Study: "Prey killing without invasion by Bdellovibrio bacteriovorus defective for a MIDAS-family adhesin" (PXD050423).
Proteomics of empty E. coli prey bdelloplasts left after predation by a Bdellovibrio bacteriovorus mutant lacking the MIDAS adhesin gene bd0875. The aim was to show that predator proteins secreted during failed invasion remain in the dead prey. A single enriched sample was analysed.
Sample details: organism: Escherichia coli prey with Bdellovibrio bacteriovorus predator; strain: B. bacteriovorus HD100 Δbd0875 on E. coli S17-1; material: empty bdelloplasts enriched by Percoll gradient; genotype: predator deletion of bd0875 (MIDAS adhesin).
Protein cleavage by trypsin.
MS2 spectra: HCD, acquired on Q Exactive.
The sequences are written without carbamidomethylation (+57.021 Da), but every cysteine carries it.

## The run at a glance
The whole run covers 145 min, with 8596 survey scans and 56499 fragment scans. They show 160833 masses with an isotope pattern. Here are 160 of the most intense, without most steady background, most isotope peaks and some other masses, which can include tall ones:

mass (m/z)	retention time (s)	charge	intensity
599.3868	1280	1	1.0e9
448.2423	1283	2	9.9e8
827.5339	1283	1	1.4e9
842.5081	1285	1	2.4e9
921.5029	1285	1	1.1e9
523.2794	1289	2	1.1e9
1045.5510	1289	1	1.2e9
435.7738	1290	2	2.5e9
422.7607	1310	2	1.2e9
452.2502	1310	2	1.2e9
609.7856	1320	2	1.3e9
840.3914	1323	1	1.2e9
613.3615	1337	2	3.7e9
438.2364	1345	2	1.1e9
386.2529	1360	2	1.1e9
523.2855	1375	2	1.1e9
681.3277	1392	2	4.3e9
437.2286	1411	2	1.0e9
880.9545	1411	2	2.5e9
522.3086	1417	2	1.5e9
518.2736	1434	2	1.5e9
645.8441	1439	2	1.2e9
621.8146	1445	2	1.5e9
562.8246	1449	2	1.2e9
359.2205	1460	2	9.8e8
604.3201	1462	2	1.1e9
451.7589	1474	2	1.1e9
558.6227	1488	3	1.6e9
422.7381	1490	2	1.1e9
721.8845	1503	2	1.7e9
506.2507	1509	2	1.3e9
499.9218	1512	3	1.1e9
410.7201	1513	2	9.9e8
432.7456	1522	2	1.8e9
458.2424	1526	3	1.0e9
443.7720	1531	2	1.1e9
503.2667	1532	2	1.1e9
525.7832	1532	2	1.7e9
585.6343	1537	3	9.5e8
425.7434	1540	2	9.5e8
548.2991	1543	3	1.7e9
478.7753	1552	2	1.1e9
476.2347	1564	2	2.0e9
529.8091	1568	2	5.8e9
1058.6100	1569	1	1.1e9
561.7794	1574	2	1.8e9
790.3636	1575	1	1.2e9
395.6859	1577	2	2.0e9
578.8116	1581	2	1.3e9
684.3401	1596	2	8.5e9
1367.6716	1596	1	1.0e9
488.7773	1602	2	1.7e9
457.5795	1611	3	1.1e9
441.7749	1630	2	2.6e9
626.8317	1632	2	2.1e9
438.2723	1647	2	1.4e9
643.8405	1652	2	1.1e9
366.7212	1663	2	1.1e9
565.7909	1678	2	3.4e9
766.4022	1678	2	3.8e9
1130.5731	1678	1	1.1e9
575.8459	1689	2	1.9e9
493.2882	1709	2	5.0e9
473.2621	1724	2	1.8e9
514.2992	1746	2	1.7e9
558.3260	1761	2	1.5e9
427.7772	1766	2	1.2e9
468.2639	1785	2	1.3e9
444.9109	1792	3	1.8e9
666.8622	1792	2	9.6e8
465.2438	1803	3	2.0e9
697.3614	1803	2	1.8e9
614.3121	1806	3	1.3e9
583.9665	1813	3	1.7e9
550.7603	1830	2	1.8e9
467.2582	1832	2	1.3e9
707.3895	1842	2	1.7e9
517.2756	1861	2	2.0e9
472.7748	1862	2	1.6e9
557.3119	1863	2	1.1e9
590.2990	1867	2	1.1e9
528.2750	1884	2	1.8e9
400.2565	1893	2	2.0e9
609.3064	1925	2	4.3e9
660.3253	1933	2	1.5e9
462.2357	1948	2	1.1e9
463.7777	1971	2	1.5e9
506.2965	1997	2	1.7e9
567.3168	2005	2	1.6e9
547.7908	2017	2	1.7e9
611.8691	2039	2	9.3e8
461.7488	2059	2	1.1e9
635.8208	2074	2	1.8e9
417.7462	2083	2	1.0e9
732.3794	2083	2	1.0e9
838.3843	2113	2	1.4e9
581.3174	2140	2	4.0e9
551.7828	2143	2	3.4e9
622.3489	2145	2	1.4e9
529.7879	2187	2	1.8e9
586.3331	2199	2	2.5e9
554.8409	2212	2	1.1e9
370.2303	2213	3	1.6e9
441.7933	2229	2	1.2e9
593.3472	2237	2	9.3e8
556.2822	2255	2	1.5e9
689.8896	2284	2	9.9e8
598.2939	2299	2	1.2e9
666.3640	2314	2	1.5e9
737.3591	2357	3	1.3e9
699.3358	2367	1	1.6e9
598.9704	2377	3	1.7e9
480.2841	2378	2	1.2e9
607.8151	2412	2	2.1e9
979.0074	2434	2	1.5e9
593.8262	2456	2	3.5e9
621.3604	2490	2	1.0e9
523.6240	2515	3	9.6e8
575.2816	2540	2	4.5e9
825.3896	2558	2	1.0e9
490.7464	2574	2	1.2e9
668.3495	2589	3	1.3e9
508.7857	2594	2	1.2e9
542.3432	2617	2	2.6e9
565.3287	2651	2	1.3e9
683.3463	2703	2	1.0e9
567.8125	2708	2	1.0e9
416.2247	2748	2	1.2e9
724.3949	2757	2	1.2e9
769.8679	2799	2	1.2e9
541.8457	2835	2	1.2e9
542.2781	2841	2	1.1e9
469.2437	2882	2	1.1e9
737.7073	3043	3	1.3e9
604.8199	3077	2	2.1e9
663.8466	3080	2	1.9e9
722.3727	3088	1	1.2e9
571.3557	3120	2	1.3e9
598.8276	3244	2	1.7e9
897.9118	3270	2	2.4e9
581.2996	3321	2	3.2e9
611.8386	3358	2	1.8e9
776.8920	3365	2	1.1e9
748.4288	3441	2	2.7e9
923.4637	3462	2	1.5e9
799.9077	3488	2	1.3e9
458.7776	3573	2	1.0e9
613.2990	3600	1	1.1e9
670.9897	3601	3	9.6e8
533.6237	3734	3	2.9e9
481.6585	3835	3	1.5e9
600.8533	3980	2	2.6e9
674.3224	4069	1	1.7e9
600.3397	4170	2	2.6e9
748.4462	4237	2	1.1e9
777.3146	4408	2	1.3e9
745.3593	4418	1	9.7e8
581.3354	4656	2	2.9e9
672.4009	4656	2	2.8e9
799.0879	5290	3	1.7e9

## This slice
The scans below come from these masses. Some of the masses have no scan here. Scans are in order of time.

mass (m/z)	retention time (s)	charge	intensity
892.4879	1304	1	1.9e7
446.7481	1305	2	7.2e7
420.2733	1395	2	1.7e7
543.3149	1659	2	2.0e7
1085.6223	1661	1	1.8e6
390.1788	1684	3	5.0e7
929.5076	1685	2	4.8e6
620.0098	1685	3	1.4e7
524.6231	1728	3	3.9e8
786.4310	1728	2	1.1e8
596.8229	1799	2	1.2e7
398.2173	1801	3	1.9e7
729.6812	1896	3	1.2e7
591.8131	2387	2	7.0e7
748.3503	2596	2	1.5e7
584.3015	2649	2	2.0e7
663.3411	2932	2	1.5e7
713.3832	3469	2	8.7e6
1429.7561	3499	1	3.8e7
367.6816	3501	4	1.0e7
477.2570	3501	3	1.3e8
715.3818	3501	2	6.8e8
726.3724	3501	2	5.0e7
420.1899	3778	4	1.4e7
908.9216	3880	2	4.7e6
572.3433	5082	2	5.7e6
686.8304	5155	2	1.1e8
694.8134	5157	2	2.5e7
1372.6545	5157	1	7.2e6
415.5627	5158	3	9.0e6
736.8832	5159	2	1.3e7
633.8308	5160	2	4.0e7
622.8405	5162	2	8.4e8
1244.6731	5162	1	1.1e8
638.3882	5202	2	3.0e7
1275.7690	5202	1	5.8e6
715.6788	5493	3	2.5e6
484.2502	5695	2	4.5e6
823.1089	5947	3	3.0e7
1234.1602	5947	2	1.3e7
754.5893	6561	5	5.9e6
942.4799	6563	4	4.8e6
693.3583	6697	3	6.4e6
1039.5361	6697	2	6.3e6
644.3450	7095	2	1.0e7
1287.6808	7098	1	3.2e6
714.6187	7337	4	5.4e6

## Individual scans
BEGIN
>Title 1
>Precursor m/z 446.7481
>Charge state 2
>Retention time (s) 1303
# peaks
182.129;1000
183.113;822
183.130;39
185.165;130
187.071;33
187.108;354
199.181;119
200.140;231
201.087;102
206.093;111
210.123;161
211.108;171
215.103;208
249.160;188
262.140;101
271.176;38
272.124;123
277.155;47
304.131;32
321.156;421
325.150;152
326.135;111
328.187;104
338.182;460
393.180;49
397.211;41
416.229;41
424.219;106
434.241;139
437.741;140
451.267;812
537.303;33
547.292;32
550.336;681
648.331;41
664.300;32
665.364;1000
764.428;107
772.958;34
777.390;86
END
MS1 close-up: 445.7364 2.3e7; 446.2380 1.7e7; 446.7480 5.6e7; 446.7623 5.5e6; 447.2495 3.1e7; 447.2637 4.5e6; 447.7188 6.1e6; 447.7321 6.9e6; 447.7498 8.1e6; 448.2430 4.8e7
First choice: QVDVLYR [very high, 99%]
Peak labels:
338.182: y(2) +YR
451.267: y(3) +L
550.336: y(4) +V
665.364: y(5) +D
764.428: y(6) +V
321.156: y(2)-NH3
434.241: y(3)-NH3
648.331: y(5)-NH3
210.123: b(2)-H2O
211.108: b(2)-NH3
325.150: b(3)-H2O
326.135: b(3)-NH3
424.219: b(4)-H2O
537.303: b(5)-H2O
200.140: a(2)
437.741: parent-H2O++
187.108: int(VD-CO)
215.103: int(VD)
249.160: int(LY-CO)
277.155: int(LY)
328.187: int(DVL)

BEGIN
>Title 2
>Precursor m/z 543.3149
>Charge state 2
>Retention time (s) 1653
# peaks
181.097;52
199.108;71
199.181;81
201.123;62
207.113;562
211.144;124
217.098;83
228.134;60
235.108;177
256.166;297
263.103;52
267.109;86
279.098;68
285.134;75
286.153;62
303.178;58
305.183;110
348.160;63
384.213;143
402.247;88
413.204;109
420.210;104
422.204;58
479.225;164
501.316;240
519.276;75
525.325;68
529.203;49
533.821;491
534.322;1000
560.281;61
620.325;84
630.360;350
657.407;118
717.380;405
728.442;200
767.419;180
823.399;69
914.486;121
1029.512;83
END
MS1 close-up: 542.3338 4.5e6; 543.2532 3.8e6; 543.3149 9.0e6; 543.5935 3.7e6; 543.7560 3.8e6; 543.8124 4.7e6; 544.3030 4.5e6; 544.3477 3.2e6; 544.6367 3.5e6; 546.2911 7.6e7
First choice: AALIPTVDSAK [very high, 99%]
Peak labels:
305.183: y(3) +SAK
420.210: y(4) +D
519.276: y(5) +V
620.325: y(6) +T
717.380: y(7) +P
256.166: b(3) +AAL
201.123: y(2)-NH3
Probably co-isolated: AYEAYDFHEVVQR (3+, m/z 542.92): b(2) 235.108, y(2) 303.178, y(3) 402.247, y(4) 501.316, y(5) 630.360, y(6) 767.419, y(7) 914.486, y(8) 1029.512

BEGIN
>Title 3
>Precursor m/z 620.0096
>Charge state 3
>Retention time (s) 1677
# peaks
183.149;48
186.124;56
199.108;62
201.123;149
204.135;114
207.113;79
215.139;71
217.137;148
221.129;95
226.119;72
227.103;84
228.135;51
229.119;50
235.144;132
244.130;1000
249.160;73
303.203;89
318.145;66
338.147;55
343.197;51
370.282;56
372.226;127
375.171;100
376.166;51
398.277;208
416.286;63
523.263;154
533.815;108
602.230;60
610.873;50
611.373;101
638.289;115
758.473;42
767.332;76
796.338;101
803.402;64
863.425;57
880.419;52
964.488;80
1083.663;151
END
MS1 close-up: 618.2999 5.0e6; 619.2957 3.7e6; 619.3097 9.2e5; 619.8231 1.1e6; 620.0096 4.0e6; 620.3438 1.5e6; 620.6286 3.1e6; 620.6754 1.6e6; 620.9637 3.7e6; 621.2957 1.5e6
First choice: KGVLPTCQDTGTAIIVGK [high, 90%]
Peak labels:
204.135: y(2) +GK
303.203: y(3) +V
416.286: y(4) +I
758.473: y(8)
186.124: b(2) +KG
398.277: b(4) +VL
370.282: a(4)

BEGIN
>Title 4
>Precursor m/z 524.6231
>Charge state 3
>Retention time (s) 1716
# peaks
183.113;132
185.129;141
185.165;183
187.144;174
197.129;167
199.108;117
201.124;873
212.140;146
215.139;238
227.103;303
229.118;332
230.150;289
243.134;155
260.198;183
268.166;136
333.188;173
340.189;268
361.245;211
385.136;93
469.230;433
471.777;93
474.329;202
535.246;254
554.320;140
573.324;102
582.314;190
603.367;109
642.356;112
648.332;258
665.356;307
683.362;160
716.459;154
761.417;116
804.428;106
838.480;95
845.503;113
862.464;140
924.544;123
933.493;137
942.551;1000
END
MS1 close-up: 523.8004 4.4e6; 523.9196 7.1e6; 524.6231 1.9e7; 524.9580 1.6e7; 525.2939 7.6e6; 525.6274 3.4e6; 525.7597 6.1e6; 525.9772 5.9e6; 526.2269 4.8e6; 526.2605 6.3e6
First choice: VEGDTKPELELTLK [very high, 99%]
Peak labels:
260.198: y(2) +LK
361.245: y(3) +T
474.329: y(4) +L
603.367: y(5) +E
716.459: y(6) +L
845.503: y(7) +E
942.551: y(8) +P
471.777: y(8)++
229.118: b(2) +VE
924.544: y(8)-H2O
648.332: b(12)-NH3++
201.124: a(2)
187.144: int(LT-CO)
197.129: int(LT-H2O)
199.108: int(PE-CO)
212.140: int(TK-H2O)
215.139: int(LT)
227.103: int(PE)
230.150: int(TK)
243.134: int(EL)
340.189: int(PEL)
469.230: int(PELE)
582.314: int(PELEL)
683.362: int(PELELT)

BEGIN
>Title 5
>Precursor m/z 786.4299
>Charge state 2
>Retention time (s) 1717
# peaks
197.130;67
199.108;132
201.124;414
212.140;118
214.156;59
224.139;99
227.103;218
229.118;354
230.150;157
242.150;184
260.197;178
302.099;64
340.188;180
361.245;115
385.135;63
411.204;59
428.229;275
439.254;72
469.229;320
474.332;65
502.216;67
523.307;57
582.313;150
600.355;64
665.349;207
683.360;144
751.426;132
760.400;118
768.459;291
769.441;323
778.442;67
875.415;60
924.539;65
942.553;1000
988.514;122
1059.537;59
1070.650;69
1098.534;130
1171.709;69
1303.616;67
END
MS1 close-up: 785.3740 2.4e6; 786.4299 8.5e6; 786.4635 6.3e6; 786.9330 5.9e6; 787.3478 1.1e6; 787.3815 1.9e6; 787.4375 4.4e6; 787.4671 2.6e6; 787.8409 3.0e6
Same neutral mass as scan 4, in a different charge state and at about the same time. Recurring here: that scan's b(2), y(2), y(3), y(4) and y(8).
First choice: VEGDTKPELELTLK [very high, 99%]
Peak labels:
260.197: y(2) +LK
361.245: y(3) +T
474.332: y(4) +L
942.553: y(8)
1070.650: y(9) +K
1171.709: y(10) +T
229.118: b(2) +VE
502.216: b(5) +GDT
1098.534: b(10)
924.539: y(8)-H2O
201.124: a(2)
302.099: int(EGD)
340.188: int(PEL)
469.229: int(PELE)
582.313: int(PELEL)
683.360: int(PELELT)

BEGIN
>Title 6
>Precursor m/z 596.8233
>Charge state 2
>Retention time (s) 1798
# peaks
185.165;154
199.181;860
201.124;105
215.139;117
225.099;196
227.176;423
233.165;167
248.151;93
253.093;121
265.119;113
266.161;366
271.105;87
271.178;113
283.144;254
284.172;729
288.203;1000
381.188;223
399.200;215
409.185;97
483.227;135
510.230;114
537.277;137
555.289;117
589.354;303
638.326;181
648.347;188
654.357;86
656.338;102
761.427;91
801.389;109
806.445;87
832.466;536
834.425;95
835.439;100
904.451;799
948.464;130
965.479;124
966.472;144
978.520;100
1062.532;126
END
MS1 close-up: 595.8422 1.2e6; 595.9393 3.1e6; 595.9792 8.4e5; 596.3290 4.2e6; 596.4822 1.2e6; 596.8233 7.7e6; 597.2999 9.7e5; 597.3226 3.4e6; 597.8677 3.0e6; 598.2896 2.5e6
First choice: ILFYTGVN[+0.9840]HK [very high, 99%]
Peak labels:
284.172: y(2) +HK
399.200: y(3) +N[+0.9840]
555.289: y(5) +GV
656.338: y(6) +T
966.472: y(8) +FY
227.176: b(2) +IL
266.161: y(2)-H2O
381.188: y(3)-H2O
638.326: y(6)-H2O
801.389: y(7)-H2O
948.464: y(8)-H2O
1062.532: y(9)-NH3
199.181: a(2)
409.185: int(GVN[+0.9840]H)

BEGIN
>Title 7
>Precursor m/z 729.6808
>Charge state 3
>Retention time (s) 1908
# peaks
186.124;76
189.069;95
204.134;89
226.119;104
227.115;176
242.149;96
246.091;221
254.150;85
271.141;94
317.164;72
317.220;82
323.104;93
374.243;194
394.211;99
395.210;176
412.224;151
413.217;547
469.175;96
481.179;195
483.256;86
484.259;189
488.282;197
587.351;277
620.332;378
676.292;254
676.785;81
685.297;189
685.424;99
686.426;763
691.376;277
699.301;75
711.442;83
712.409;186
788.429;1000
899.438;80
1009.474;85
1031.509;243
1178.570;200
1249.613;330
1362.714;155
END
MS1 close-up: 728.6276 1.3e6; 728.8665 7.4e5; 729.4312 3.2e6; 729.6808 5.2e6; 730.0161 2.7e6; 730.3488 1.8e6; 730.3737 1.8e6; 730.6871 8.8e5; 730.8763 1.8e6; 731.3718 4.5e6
First choice: MGGVGNDGHIAFNEPASSLASR [high, 90%]
Peak labels:
620.332: y(6)
691.376: y(7) +A
788.429: y(8) +P
1031.509: y(10) +NE
1178.570: y(11) +F
1249.613: y(12) +A
1362.714: y(13) +I
189.069: b(2) +MG
246.091: b(3) +G
271.141: int(VGN)

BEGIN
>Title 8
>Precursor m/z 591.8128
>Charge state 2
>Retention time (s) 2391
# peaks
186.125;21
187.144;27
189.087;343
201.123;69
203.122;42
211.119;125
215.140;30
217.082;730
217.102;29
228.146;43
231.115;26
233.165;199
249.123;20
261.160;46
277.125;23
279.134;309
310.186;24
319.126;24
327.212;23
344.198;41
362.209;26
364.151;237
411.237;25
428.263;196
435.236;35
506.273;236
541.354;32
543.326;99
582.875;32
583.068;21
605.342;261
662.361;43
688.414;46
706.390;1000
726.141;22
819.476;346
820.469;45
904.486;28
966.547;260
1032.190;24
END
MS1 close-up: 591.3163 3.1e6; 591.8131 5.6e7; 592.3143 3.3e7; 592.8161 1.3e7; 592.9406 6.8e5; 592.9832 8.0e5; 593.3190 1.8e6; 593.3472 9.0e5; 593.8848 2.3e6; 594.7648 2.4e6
First choice: SEFITVARPY [very high, 99%]
Peak labels:
279.134: y(2) +PY
435.236: y(3) +R
506.273: y(4) +A
605.342: y(5) +V
706.390: y(6) +T
819.476: y(7) +I
966.547: y(8) +F
217.082: b(2) +SE
364.151: b(3) +F
904.486: b(8)
189.087: a(2)
187.144: int(IT-CO)
201.123: int(TV)
215.140: int(IT)
228.146: int(AR)
233.165: int(FI-CO)
261.160: int(FI)
327.212: int(VAR)
344.198: int(FIT-H2O)
362.209: int(FIT)
428.263: int(TVAR)

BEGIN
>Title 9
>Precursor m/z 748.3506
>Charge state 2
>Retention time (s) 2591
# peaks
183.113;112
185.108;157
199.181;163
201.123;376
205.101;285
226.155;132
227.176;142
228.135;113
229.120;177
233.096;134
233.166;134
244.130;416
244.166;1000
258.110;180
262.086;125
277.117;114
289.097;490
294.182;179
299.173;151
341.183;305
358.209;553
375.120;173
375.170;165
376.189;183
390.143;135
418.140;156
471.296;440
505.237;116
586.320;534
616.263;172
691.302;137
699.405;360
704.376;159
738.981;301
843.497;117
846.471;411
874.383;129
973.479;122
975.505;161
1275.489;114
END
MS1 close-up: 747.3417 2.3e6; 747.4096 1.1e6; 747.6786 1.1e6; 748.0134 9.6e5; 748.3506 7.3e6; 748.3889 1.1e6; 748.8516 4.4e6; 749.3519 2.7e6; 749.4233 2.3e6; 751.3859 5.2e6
First choice: MTCQEFIDLNPK [very high, 99%]
Peak labels:
244.166: y(2) +PK
358.209: y(3) +N
471.296: y(4) +L
586.320: y(5) +D
699.405: y(6) +I
846.471: y(7) +F
233.096: b(2) +MT
226.155: y(2)-H2O
341.183: y(3)-NH3
375.120: b(3)-H2O
205.101: a(2)
201.123: int(ID-CO)
228.135: int(LN)
229.120: int(ID)
258.110: int(QE)
262.086: int(TC)
277.117: int(EF)
289.097: int(CQ)
376.189: int(FID)
390.143: int(TCQ)
418.140: int(CQE)

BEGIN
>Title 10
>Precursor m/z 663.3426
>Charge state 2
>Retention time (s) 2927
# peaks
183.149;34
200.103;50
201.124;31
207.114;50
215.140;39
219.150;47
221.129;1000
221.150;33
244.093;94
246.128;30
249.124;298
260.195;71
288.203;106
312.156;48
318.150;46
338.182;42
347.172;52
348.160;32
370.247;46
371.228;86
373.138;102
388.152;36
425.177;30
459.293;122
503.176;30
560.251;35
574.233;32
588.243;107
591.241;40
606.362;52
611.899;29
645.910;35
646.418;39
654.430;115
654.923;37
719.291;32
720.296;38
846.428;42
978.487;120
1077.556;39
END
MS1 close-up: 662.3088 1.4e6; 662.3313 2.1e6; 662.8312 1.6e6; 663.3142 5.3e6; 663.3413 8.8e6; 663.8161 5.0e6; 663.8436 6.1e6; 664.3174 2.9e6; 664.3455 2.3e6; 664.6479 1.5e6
First choice: TFVDQEFAQIK [very high, 99%]
Peak labels:
260.195: y(2) +IK
459.293: y(4) +AQ
606.362: y(5) +F
978.487: y(8) +DQE
1077.556: y(9) +V
249.124: b(2) +TF
370.247: y(3)-H2O
371.228: y(3)-NH3
846.428: y(7)-NH3
221.129: a(2)
200.103: int(AQ)
244.093: int(DQ)
347.172: int(FAQ)
373.138: int(DQE)

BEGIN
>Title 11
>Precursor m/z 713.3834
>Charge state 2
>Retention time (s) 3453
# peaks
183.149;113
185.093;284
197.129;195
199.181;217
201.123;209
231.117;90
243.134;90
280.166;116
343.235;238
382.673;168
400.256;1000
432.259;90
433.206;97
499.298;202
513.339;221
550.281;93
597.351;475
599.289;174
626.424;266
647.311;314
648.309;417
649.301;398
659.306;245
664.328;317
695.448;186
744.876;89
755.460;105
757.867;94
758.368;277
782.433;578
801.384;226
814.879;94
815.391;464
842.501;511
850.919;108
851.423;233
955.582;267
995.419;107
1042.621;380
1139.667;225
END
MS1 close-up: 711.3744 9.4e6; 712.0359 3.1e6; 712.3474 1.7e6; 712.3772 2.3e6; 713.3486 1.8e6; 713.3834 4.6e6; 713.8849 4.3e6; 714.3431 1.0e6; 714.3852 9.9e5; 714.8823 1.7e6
First choice: GDNPSLSELIGPVK [very high, 99%]
Peak labels:
343.235: y(3) +PVK
400.256: y(4) +G
513.339: y(5) +I
626.424: y(6) +L
755.460: y(7) +E
842.501: y(8) +S
955.582: y(9) +L
1042.621: y(10) +S
1139.667: y(11) +P

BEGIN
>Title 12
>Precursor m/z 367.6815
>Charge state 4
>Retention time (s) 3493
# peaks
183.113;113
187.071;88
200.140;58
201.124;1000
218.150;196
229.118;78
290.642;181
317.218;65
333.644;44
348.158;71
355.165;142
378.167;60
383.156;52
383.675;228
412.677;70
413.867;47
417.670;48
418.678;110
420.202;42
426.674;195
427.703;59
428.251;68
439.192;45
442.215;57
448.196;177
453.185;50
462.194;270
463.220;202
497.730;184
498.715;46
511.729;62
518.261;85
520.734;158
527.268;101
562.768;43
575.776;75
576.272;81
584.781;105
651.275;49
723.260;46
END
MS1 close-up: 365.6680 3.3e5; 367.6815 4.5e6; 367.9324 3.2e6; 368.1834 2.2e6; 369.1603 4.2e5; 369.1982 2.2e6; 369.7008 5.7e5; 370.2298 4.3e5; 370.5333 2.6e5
First choice: DIADAVTAAGVEVAK + a calcium ion in place of two protons (+37.947 Da) (site open) [low, 40%]
Peak labels:
218.150: y(2) +AK
317.218: y(3) +V
442.215: y(9)++
527.268: y(11)++ +AV
584.781: y(12)++ +D
229.118: b(2) +DI
200.140: y(2)-H2O
518.261: y(11)-H2O++
575.776: y(12)-H2O++
576.272: y(12)-NH3++
201.124: a(2)

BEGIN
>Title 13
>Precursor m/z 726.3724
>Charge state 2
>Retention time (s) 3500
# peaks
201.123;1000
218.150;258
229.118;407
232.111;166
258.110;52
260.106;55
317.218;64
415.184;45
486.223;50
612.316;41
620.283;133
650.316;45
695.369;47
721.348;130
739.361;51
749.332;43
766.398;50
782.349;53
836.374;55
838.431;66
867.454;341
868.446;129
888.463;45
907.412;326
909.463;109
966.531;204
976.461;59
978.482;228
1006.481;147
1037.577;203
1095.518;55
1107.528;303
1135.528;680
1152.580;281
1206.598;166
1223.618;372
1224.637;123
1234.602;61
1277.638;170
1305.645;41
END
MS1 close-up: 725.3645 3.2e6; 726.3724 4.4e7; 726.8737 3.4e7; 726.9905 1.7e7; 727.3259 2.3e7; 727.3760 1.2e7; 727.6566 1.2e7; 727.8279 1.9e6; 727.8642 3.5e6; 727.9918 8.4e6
First choice: none found

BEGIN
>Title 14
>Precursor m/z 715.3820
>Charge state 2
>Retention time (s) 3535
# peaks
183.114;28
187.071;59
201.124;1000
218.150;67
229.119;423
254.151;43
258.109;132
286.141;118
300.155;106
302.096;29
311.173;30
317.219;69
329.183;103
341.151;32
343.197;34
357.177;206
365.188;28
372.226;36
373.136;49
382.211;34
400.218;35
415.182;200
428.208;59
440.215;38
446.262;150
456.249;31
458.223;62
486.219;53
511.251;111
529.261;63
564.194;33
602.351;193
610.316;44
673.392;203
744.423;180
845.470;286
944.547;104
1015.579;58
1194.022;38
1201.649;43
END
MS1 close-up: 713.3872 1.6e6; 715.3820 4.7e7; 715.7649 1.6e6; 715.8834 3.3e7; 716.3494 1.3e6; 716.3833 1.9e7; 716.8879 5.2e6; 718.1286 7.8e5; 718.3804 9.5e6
First choice: DIADAVTAAGVEVAK [very high, 99%]
Peak labels:
218.150: y(2) +AK
317.219: y(3) +V
446.262: y(4) +E
602.351: y(6) +GV
673.392: y(7) +A
744.423: y(8) +A
845.470: y(9) +T
944.547: y(10) +V
1015.579: y(11) +A
1201.649: y(13) +AD
229.119: b(2) +DI
300.155: b(3) +A
415.182: b(4) +D
486.219: b(5) +A
201.124: a(2)
458.223: a(5)
187.071: int(AD)
258.109: int(ADA)
286.141: int(DAV)
343.197: int(AVTA)
357.177: int(ADAV)

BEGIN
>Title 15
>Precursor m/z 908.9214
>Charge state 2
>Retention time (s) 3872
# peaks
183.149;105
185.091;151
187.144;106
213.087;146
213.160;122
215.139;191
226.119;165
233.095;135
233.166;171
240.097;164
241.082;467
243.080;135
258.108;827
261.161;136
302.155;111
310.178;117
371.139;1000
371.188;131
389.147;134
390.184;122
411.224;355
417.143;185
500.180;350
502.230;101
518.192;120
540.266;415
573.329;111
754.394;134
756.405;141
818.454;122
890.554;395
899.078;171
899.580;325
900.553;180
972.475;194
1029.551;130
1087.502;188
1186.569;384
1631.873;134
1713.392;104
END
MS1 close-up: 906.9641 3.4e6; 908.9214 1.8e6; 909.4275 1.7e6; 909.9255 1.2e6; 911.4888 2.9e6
First choice: EMQEIVDSMTIETYK [high, 95%] or EQMEIVDSMTIETYK [very low, 5%]
The peaks leave doubt about the order of one residue pair.
Peak labels (top candidate):
310.178: y(2) +YK
411.224: y(3) +T
540.266: y(4) +E
754.394: y(6) +TI
972.475: y(8) +SM
1087.502: y(9) +D
1186.569: y(10) +V
389.147: b(3) +EMQ
518.192: b(4) +E
243.080: b(2)-H2O
371.139: b(3)-H2O
500.180: b(4)-H2O
233.095: a(2)
187.144: int(TI-CO)
213.160: int(IV)
215.139: int(TI)
240.097: int(QE-H2O)
258.108: int(QE)
502.230: int(MQEI)

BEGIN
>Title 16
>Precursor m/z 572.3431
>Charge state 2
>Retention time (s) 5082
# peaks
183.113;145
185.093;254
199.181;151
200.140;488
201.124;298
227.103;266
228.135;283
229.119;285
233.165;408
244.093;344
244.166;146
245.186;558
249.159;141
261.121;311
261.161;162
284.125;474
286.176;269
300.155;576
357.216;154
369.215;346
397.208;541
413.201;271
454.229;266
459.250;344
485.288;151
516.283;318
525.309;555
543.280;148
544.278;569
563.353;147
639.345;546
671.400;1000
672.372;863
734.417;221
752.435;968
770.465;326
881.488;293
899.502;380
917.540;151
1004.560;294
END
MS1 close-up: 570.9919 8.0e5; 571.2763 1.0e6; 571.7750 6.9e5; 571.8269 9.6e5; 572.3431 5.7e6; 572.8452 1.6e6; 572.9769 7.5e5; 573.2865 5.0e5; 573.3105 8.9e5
First choice: NLKPEGIFLL [moderate, 70%]
Peak labels:
245.186: y(2) +LL
228.135: b(2) +NL
639.345: b(6)
752.435: b(7) +I
899.502: b(8) +F
734.417: b(7)-H2O
881.488: b(8)-H2O
200.140: a(2)
284.125: int(PEG)
300.155: int(EGI)
397.208: int(PEGI)
544.278: int(PEGIF)

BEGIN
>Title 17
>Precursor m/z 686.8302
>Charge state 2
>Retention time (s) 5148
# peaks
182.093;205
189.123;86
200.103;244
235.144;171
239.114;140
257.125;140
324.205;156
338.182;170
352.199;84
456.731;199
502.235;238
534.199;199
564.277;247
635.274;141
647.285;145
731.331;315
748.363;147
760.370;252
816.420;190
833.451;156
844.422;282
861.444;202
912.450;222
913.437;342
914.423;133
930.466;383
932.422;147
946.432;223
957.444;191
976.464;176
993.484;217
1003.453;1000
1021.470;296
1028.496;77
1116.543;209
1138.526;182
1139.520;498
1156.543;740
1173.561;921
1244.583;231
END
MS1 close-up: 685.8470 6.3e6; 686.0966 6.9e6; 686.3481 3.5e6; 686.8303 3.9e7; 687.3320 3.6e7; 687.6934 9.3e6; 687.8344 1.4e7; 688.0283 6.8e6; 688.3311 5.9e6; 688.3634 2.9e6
First choice: QAGLGGEIICYVA with a sodium ion in place of a proton (+21.982 Da) (unlocalised) [high, 90%]
Peak labels:
189.123: y(2) +VA
946.432: y(8)
1003.453: y(9) +G
1116.543: y(10) +L
1173.561: y(11) +G
1244.583: y(12) +A
200.103: b(2) +QA
257.125: b(3) +G
635.274: b(7)
748.363: b(8) +I
861.444: b(9) +I
1021.470: b(10) +C
182.093: b(2)-H2O
239.114: b(3)-H2O
352.199: b(4)-H2O
731.331: b(8)-NH3
844.422: b(9)-NH3
833.451: a(9)
993.484: a(10)

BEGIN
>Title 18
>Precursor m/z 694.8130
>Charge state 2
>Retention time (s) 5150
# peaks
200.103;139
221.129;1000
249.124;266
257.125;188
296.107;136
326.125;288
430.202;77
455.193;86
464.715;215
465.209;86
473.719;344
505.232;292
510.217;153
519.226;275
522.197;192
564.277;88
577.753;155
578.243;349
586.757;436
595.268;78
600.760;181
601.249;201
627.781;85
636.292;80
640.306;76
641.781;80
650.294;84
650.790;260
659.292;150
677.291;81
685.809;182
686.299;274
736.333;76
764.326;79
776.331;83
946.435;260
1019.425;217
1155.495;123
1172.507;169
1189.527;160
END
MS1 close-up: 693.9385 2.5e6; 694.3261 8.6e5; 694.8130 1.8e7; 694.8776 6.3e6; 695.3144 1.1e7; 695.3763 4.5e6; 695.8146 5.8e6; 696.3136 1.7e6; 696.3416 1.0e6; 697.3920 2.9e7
First choice: QAGLGGEIICYVA and a calcium ion in place of two protons (+37.947 Da), position not fixed by the fragments [low, 40%]
Peak labels:
1019.425: y(9)
1189.527: y(11) +GL
200.103: b(2) +QA
257.125: b(3) +G
764.326: b(8)
736.333: a(8)
685.809: parent-H2O++
686.299: parent-NH3++

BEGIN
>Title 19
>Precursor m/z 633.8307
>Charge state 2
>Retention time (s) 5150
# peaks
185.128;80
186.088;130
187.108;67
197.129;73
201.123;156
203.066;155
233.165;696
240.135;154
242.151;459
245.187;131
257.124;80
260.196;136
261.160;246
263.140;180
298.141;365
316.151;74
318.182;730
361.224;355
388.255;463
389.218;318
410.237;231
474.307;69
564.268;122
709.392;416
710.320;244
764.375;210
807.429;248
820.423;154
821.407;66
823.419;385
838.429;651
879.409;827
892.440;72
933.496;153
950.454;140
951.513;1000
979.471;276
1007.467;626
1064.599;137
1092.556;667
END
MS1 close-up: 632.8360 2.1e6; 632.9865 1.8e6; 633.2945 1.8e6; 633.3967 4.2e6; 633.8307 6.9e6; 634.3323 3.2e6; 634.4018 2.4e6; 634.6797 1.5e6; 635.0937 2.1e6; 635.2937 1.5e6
First choice: DSILEAIDAGIK, carrying a sodium ion in place of a proton (+21.982 Da) at an undetermined site [high, 90%]
Peak labels:
260.196: y(2) +IK
388.255: y(4) +AG
709.392: y(7) +AID[+21.9819]
838.429: y(8) +E
951.513: y(9) +L
1064.599: y(10) +I
203.066: b(2) +DS
316.151: b(3) +I
879.409: b(8)
950.454: b(9) +A
1007.467: b(10) +G
820.423: y(8)-H2O
821.407: y(8)-NH3
933.496: y(9)-H2O
298.141: b(3)-H2O
979.471: a(10)
185.128: int(AI)
201.123: int(SI)
242.151: int(AGI)

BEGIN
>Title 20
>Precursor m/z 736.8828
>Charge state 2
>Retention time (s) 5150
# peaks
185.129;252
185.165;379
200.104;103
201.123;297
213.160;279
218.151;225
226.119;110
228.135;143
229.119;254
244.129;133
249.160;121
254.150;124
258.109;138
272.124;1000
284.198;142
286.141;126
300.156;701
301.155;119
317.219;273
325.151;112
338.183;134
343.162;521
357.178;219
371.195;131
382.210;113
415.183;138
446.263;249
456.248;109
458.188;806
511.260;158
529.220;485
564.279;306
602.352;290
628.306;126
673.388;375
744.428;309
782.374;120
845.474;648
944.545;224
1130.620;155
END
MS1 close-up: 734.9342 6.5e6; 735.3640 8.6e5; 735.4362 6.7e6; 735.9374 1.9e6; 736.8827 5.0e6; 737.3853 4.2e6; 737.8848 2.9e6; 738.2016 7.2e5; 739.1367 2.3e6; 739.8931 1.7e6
Relative to scan 14, the neutral mass is about 43.00 Da heavier. Recurring here: that scan's y(2), y(3), y(4), y(6), y(7), y(8), y(9) and y(10). Moved by the same mass: scan 14's b(2) to 272.124, b(3) to 343.162, b(4) to 458.188, b(5) to 529.220.
First choice: [+43.0058]-DIADAVTAAGVEVAK [high, 90%]
Peak labels:
218.151: y(2) +AK
317.219: y(3) +V
446.263: y(4) +E
602.352: y(6) +GV
673.388: y(7) +A
744.428: y(8) +A
845.474: y(9) +T
944.545: y(10) +V
1130.620: y(12) +DA
272.124: b(2) +[+43.0058]-DI
343.162: b(3) +A
458.188: b(4) +D
529.220: b(5) +A
201.123: y(2)-NH3
325.151: b(3)-H2O
782.374: b(8)-H2O
244.129: a(2)
185.129: int(IA)
200.104: int(AAG)
228.135: int(AGV)
229.119: int(VE)
258.109: int(ADA)
286.141: int(DAV)
300.156: int(IAD)
357.178: int(ADAV)
371.195: int(IADA)

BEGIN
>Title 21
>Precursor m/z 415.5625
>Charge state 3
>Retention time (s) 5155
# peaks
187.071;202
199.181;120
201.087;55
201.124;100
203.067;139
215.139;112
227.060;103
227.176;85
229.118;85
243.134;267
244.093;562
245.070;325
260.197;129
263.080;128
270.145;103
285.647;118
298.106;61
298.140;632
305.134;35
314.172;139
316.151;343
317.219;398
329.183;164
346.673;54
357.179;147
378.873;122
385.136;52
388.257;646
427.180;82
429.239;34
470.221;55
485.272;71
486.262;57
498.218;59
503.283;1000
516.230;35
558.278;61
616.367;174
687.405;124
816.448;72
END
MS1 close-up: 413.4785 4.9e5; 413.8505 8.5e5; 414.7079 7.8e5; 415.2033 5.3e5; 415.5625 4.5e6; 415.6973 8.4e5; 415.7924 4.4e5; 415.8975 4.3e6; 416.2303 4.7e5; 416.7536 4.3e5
Relative to scan 19, this peptide measures about 21.98 Da lighter. Recurring here: scan 19's b(2), b(3), y(2) and y(4). Moved by the same mass: that scan's y(7) to 687.405, y(8) to 816.448.
First choice: DSILEAIDAGIK [very high, 99%]
Peak labels:
260.197: y(2) +IK
317.219: y(3) +G
388.257: y(4) +A
503.283: y(5) +D
616.367: y(6) +I
687.405: y(7) +A
816.448: y(8) +E
203.067: b(2) +DS
316.151: b(3) +I
429.239: b(4) +L
558.278: b(5) +E
485.272: y(5)-H2O
486.262: y(5)-NH3
298.140: b(3)-H2O
187.071: int(DA)
199.181: int(IL-CO)
201.087: int(EA)
201.124: int(SI)
215.139: int(LE-CO)
227.176: int(IL)
229.118: int(ID)
243.134: int(LE)
244.093: int(DAG)
314.172: int(LEA)
357.179: int(IDAG)

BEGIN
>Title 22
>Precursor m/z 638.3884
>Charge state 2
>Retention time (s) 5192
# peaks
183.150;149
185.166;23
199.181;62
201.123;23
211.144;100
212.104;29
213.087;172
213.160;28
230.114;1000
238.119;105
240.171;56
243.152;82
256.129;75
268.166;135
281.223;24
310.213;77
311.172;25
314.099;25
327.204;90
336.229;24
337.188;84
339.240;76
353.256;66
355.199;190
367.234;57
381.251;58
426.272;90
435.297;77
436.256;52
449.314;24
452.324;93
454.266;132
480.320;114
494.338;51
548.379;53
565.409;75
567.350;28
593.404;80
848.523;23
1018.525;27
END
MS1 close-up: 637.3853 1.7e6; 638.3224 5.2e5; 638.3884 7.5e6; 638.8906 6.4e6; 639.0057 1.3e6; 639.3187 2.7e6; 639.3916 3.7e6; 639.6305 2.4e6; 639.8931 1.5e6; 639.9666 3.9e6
First choice: LLGPIVPGTVVPN [high, 85%]
Peak labels:
230.114: y(2) +PN
381.251: b(4)
494.338: b(5) +I
593.404: b(6) +V
848.523: b(9) +PGT
212.104: y(2)-H2O
213.087: y(2)-NH3
311.172: y(3)-H2O
199.181: a(2)
353.256: a(4)
565.409: a(6)
238.119: int(PGT-H2O)
256.129: int(PGT)
268.166: int(LGP)
310.213: int(PIV)
355.199: int(VPGT)
367.234: int(GPIV)
454.266: int(PGTVV)

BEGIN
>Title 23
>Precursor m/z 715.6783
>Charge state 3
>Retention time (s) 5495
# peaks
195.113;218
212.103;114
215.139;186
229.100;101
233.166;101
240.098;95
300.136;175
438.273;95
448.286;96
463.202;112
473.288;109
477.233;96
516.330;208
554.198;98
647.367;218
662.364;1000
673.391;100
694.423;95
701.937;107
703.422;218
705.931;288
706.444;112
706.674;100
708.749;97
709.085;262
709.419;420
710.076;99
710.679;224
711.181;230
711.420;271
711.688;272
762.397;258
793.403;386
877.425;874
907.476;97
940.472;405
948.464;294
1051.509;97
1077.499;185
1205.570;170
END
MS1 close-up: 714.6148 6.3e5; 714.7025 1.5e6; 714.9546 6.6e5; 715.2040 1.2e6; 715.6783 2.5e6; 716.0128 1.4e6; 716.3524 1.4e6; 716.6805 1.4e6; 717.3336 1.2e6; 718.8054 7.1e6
First choice: RVFIMDDAEQFMPNYLR [very high, 99%]
Peak labels:
662.364: y(5)
793.403: y(6) +M
940.472: y(7) +F
516.330: b(4)
647.367: b(5) +M
762.397: b(6) +D
877.425: b(7) +D
948.464: b(8) +A
1077.499: b(9) +E
1205.570: b(10) +Q
1051.509: y(8)-NH3
212.103: int(PN)
229.100: int(MP)

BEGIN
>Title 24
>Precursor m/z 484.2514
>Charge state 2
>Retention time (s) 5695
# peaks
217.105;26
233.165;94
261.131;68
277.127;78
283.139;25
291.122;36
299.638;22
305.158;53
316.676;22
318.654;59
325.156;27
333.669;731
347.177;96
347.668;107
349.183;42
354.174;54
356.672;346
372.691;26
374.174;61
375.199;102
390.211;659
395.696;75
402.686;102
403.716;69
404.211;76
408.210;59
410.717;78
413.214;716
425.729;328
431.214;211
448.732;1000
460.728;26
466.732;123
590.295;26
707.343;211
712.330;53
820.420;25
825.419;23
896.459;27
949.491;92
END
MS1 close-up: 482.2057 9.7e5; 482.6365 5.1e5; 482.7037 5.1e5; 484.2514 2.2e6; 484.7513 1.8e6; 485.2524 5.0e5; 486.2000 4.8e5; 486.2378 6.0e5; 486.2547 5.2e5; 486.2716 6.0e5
First choice: no confident match

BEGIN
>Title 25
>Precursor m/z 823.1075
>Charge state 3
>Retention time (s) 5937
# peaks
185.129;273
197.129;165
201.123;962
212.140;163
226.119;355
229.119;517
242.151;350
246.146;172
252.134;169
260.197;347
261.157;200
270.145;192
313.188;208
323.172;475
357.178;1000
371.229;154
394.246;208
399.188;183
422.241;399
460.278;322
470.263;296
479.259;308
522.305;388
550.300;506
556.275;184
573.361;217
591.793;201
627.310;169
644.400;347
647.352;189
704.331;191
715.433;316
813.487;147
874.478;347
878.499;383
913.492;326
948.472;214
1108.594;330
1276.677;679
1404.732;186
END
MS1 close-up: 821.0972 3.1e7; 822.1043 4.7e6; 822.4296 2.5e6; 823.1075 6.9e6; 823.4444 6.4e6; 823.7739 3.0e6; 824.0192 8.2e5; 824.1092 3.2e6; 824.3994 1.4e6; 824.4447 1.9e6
First choice: DIQLATPPQVGAPATEYAALAELK [very high, 99%]
Peak labels:
260.197: y(2) +LK
460.278: y(4) +AE
573.361: y(5) +L
644.400: y(6) +A
715.433: y(7) +A
878.499: y(8) +Y
1108.594: y(10) +TE
1276.677: y(12) +PA
1404.732: y(14) +GA
913.492: y(18)++
229.119: b(2) +DI
357.178: b(3) +Q
470.263: b(4) +L
371.229: y(3)-H2O
201.123: a(2)
185.129: int(LA)
226.119: int(PQ)
242.151: int(IQ)
252.134: int(ATP-H2O)
270.145: int(ATP)
313.188: int(QLA)
323.172: int(PPQ)
399.188: int(PATE)
422.241: int(PPQV)
479.259: int(PPQVG)
550.300: int(PPQVGA)

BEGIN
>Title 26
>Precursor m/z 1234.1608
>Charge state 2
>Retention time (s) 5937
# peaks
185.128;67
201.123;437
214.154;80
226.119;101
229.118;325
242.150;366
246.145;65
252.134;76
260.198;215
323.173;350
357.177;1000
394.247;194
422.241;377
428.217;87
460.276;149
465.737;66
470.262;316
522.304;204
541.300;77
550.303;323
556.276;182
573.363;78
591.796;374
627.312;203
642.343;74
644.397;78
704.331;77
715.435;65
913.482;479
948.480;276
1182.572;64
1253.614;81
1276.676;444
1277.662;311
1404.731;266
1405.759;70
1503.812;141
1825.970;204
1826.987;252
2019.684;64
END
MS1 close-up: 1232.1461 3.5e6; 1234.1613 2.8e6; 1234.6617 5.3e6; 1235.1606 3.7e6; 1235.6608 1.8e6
The same neutral mass as scan 25, at another charge and at about the same time. Recurring here: scan 25's y(2), y(4), y(5), y(6), y(7), y(12), y(14) and y(18)++.
First choice: DIQLATPPQVGAPATEYAALAELK [very high, 99%]
Peak labels:
260.198: y(2) +LK
460.276: y(4) +AE
573.363: y(5) +L
644.397: y(6) +A
715.435: y(7) +A
1276.676: y(12)
1404.731: y(14) +GA
1503.812: y(15) +V
1825.970: y(18) +PPQ
913.482: y(18)++
229.118: b(2) +DI
357.177: b(3) +Q
470.262: b(4) +L
541.300: b(5) +A
642.343: b(6) +T
201.123: a(2)
185.128: int(LA)
214.154: int(IQ-CO)
226.119: int(PQ)
242.150: int(IQ)
323.173: int(PPQ)
422.241: int(PPQV)
550.303: int(PPQVGA)
1826.987: y(18) 13C

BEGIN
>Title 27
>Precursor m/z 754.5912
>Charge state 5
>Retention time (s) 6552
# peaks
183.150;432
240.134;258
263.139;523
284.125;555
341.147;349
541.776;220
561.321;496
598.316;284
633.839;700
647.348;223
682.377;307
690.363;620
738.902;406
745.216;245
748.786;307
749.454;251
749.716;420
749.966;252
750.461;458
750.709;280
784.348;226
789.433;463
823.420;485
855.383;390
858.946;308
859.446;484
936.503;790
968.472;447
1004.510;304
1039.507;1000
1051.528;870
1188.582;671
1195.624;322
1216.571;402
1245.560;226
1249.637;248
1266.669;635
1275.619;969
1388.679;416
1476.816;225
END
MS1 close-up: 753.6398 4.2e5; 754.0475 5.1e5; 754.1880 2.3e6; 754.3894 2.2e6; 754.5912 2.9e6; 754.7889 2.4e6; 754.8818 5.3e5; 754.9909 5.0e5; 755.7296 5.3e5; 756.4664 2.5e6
First choice: VKPFIEHCALAPLPGEGSFAGSILSHDFVEAALMR picked at isotope +2 [high, 90%]
Peak labels:
561.321: y(5)
690.363: y(6) +E
789.433: y(7) +V
936.503: y(8) +F
1051.528: y(9) +D
1188.582: y(10) +H
1275.619: y(11) +S
1388.679: y(12) +L
823.420: y(15)++ +GSI
858.946: y(16)++ +A
1004.510: y(19)++ +GSF
541.776: b(9)++
1195.624: b(10) +L
598.316: b(10)++
1266.669: b(11) +A
633.839: b(11)++
1476.816: b(13) +PL
738.902: b(13)++
1249.637: b(11)-NH3
284.125: int(PGE)
341.147: int(PGEG)
784.348: int(PFIEHC)
859.446: y(16)++ 13C

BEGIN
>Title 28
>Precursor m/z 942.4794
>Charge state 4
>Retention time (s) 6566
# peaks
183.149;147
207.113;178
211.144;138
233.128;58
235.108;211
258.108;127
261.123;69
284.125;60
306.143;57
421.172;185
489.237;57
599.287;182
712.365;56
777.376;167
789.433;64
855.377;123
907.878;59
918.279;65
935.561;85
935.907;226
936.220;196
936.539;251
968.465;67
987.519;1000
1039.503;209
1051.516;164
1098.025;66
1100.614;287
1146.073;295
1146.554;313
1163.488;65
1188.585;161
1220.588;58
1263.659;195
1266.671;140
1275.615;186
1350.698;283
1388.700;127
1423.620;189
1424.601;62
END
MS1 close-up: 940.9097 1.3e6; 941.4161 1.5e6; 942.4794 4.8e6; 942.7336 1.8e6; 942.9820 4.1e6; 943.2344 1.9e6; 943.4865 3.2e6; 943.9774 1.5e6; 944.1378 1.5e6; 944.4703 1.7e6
First choice: VKPFIEHCALAPLPGEGSFAGSILSHDFVEAALMR [low, 60%]
Peak labels:
789.433: y(7)
1051.516: y(9) +DF
1188.585: y(10) +H
1275.615: y(11) +S
1388.700: y(12) +L
1146.073: y(22)++
1266.671: b(11)
211.144: b(2)-NH3

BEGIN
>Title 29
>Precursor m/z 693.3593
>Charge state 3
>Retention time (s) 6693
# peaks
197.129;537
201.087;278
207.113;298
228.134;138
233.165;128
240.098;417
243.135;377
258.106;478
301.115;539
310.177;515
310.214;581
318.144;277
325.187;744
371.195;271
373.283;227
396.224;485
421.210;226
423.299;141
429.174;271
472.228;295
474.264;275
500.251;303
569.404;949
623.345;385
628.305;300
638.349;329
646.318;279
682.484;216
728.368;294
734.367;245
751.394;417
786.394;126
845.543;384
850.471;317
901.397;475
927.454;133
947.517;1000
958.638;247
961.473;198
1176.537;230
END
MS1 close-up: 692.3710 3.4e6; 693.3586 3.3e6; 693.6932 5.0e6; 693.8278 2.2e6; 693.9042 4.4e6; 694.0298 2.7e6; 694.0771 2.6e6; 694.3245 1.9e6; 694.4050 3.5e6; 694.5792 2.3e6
First choice: QFLEQVAEWPVQALEYK [high, 90%]
Peak labels:
310.177: y(2) +YK
623.345: y(5) +ALE
751.394: y(6) +Q
850.471: y(7) +V
947.517: y(8) +P
474.264: y(8)++
646.318: b(5)
421.210: y(3)-H2O
734.367: y(6)-NH3
500.251: b(4)-H2O
628.305: b(5)-H2O
728.368: b(6)-NH3
927.454: b(8)-H2O
325.187: int(PVQ)
371.195: int(LEQ)
396.224: int(PVQA)
638.349: int(PVQALE)

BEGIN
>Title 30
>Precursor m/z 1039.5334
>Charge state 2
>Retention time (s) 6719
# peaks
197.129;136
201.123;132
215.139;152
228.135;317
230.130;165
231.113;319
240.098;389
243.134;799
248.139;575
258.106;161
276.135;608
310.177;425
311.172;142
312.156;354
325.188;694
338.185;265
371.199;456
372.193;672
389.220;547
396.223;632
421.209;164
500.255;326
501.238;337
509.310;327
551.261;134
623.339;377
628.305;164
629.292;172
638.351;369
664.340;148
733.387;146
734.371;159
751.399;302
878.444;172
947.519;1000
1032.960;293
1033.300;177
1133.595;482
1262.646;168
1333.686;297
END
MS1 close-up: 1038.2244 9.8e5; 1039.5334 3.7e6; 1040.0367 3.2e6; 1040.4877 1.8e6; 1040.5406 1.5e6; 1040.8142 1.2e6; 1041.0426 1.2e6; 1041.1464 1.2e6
The same neutral mass as scan 29, at another charge and at about the same time. Shared peaks include that scan's y(2), y(5), y(6) and y(8).
First choice: QFLEQVAEWPVQALEYK [very high, 99%]
Peak labels:
310.177: y(2) +YK
623.339: y(5) +ALE
751.399: y(6) +Q
947.519: y(8) +PV
1133.595: y(9) +W
1262.646: y(10) +E
1333.686: y(11) +A
276.135: b(2) +QF
389.220: b(3) +L
421.209: y(3)-H2O
733.387: y(6)-H2O
734.371: y(6)-NH3
372.193: b(3)-NH3
500.255: b(4)-H2O
501.238: b(4)-NH3
628.305: b(5)-H2O
629.292: b(5)-NH3
248.139: a(2)
197.129: int(PV)
215.139: int(LE-CO)
228.135: int(QV)
243.134: int(LE)
325.188: int(PVQ)
396.223: int(PVQA)
509.310: int(PVQAL)
638.351: int(PVQALE)

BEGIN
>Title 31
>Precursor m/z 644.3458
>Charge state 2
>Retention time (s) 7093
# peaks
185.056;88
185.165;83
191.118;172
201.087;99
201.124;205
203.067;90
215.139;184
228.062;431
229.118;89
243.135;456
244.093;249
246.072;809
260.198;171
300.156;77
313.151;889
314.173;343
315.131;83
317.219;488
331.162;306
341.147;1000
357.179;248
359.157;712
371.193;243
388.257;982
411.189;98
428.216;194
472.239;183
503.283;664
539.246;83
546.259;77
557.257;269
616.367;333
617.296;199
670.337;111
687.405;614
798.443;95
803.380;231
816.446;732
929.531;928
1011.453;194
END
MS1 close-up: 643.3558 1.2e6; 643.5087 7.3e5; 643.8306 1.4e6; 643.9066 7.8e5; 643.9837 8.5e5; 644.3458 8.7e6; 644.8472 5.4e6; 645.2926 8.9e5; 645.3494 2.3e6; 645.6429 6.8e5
Relative to scan 21, this peptide measures about 43.01 Da heavier. Shared peaks include scan 21's y(2), y(3), y(4), y(5), y(6), y(7) and y(8). Shifted by that mass: scan 21's b(2) to 246.072, b(3) to 359.157, b(4) to 472.239.
First choice: [+43.0058]-DSILEAIDAGIK [high, 90%]
Peak labels:
260.198: y(2) +IK
317.219: y(3) +G
388.257: y(4) +A
503.283: y(5) +D
616.367: y(6) +I
687.405: y(7) +A
816.446: y(8) +E
929.531: y(9) +L
246.072: b(2) +[+43.0058]-DS
359.157: b(3) +I
472.239: b(4) +L
798.443: y(8)-H2O
228.062: b(2)-H2O
341.147: b(3)-H2O
331.162: a(3)
201.087: int(EA)
201.124: int(SI)
215.139: int(LE-CO)
229.118: int(ID)
243.135: int(LE)
244.093: int(DAG)
300.156: int(AID)
314.173: int(LEA)
357.179: int(IDAG)
371.193: int(AIDA)

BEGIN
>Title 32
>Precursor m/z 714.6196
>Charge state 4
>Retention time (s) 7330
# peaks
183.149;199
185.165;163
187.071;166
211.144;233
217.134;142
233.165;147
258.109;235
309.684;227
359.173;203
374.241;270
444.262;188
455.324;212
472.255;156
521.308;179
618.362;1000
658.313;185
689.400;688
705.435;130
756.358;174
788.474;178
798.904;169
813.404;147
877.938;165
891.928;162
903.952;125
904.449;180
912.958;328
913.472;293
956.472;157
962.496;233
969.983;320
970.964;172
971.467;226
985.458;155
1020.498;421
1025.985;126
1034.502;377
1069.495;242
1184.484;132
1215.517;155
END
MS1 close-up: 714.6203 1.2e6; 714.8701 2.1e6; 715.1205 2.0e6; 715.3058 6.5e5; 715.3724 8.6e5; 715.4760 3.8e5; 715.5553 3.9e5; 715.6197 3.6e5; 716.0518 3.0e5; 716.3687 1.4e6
First choice: VGEALEYGIVGINTGIISNEVAPFGGIK + a calcium ion in place of two protons (+37.947 Da) (site open) [low, 40%]
Peak labels:
374.241: y(4)
521.308: y(5) +F
618.362: y(6) +P
309.684: y(6)++
689.400: y(7) +A
788.474: y(8) +V
1069.495: y(10) +NE[+37.9469]
912.958: y(18)++
962.496: y(19)++ +V
903.952: y(18)-H2O++
904.449: y(18)-NH3++
258.109: int(GEA)
359.173: int(PFGG)
472.255: int(PFGGI)

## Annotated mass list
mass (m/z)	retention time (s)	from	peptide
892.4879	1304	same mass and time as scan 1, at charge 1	QVDVLYR
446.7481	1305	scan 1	QVDVLYR
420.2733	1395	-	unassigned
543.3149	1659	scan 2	AALIPTVDSAK
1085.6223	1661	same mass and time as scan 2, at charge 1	AALIPTVDSAK
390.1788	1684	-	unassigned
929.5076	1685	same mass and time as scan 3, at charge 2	KGVLPTCQDTGTAIIVGK
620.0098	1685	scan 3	KGVLPTCQDTGTAIIVGK
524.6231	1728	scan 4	VEGDTKPELELTLK
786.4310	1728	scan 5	VEGDTKPELELTLK
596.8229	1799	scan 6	ILFYTGVN[+0.9840]HK
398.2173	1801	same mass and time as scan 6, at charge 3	ILFYTGVN[+0.9840]HK
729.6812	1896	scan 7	MGGVGNDGHIAFNEPASSLASR
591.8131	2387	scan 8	SEFITVARPY
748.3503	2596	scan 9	MTCQEFIDLNPK
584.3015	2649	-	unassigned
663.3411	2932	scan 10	TFVDQEFAQIK
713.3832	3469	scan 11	GDNPSLSELIGPVK
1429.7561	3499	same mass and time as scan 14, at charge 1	DIADAVTAAGVEVAK
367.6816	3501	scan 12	DIADAVTAAGVEVAK and a calcium ion in place of two protons (+37.947 Da), position not fixed by the fragments (only a guess)
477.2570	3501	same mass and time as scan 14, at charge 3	DIADAVTAAGVEVAK
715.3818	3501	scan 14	DIADAVTAAGVEVAK
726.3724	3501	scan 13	unassigned
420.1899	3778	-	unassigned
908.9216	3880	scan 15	EMQEIVDSMTIETYK
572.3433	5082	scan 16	NLKPEGIFLL (uncertain)
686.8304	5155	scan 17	QAGLGGEIICYVA with a sodium ion in place of a proton (+21.982 Da); the site is not settled
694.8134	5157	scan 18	QAGLGGEIICYVA, carrying a calcium ion in place of two protons (+37.947 Da) at an undetermined site (only a guess)
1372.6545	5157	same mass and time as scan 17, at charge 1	QAGLGGEIICYVA, carrying a sodium ion in place of a proton (+21.982 Da) at an undetermined site
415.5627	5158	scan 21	DSILEAIDAGIK
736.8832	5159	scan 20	[+43.0058]-DIADAVTAAGVEVAK
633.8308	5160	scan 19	DSILEAIDAGIK and a sodium ion in place of a proton (+21.982 Da), position not fixed by the fragments
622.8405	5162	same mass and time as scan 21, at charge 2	DSILEAIDAGIK
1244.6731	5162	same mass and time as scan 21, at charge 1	DSILEAIDAGIK
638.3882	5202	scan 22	LLGPIVPGTVVPN
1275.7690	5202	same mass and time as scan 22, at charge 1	LLGPIVPGTVVPN
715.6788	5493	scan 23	RVFIMDDAEQFMPNYLR
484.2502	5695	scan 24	unassigned
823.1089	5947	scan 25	DIQLATPPQVGAPATEYAALAELK
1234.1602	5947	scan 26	DIQLATPPQVGAPATEYAALAELK
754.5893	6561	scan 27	VKPFIEHCALAPLPGEGSFAGSILSHDFVEAALMR picked at isotope +2
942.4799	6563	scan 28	VKPFIEHCALAPLPGEGSFAGSILSHDFVEAALMR (uncertain)
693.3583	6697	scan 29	QFLEQVAEWPVQALEYK
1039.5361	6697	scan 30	QFLEQVAEWPVQALEYK
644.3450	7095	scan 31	[+43.0058]-DSILEAIDAGIK
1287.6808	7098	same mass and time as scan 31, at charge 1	[+43.0058]-DSILEAIDAGIK
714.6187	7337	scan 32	VGEALEYGIVGINTGIISNEVAPFGGIK plus a calcium ion in place of two protons (+37.947 Da), site not determined (only a guess)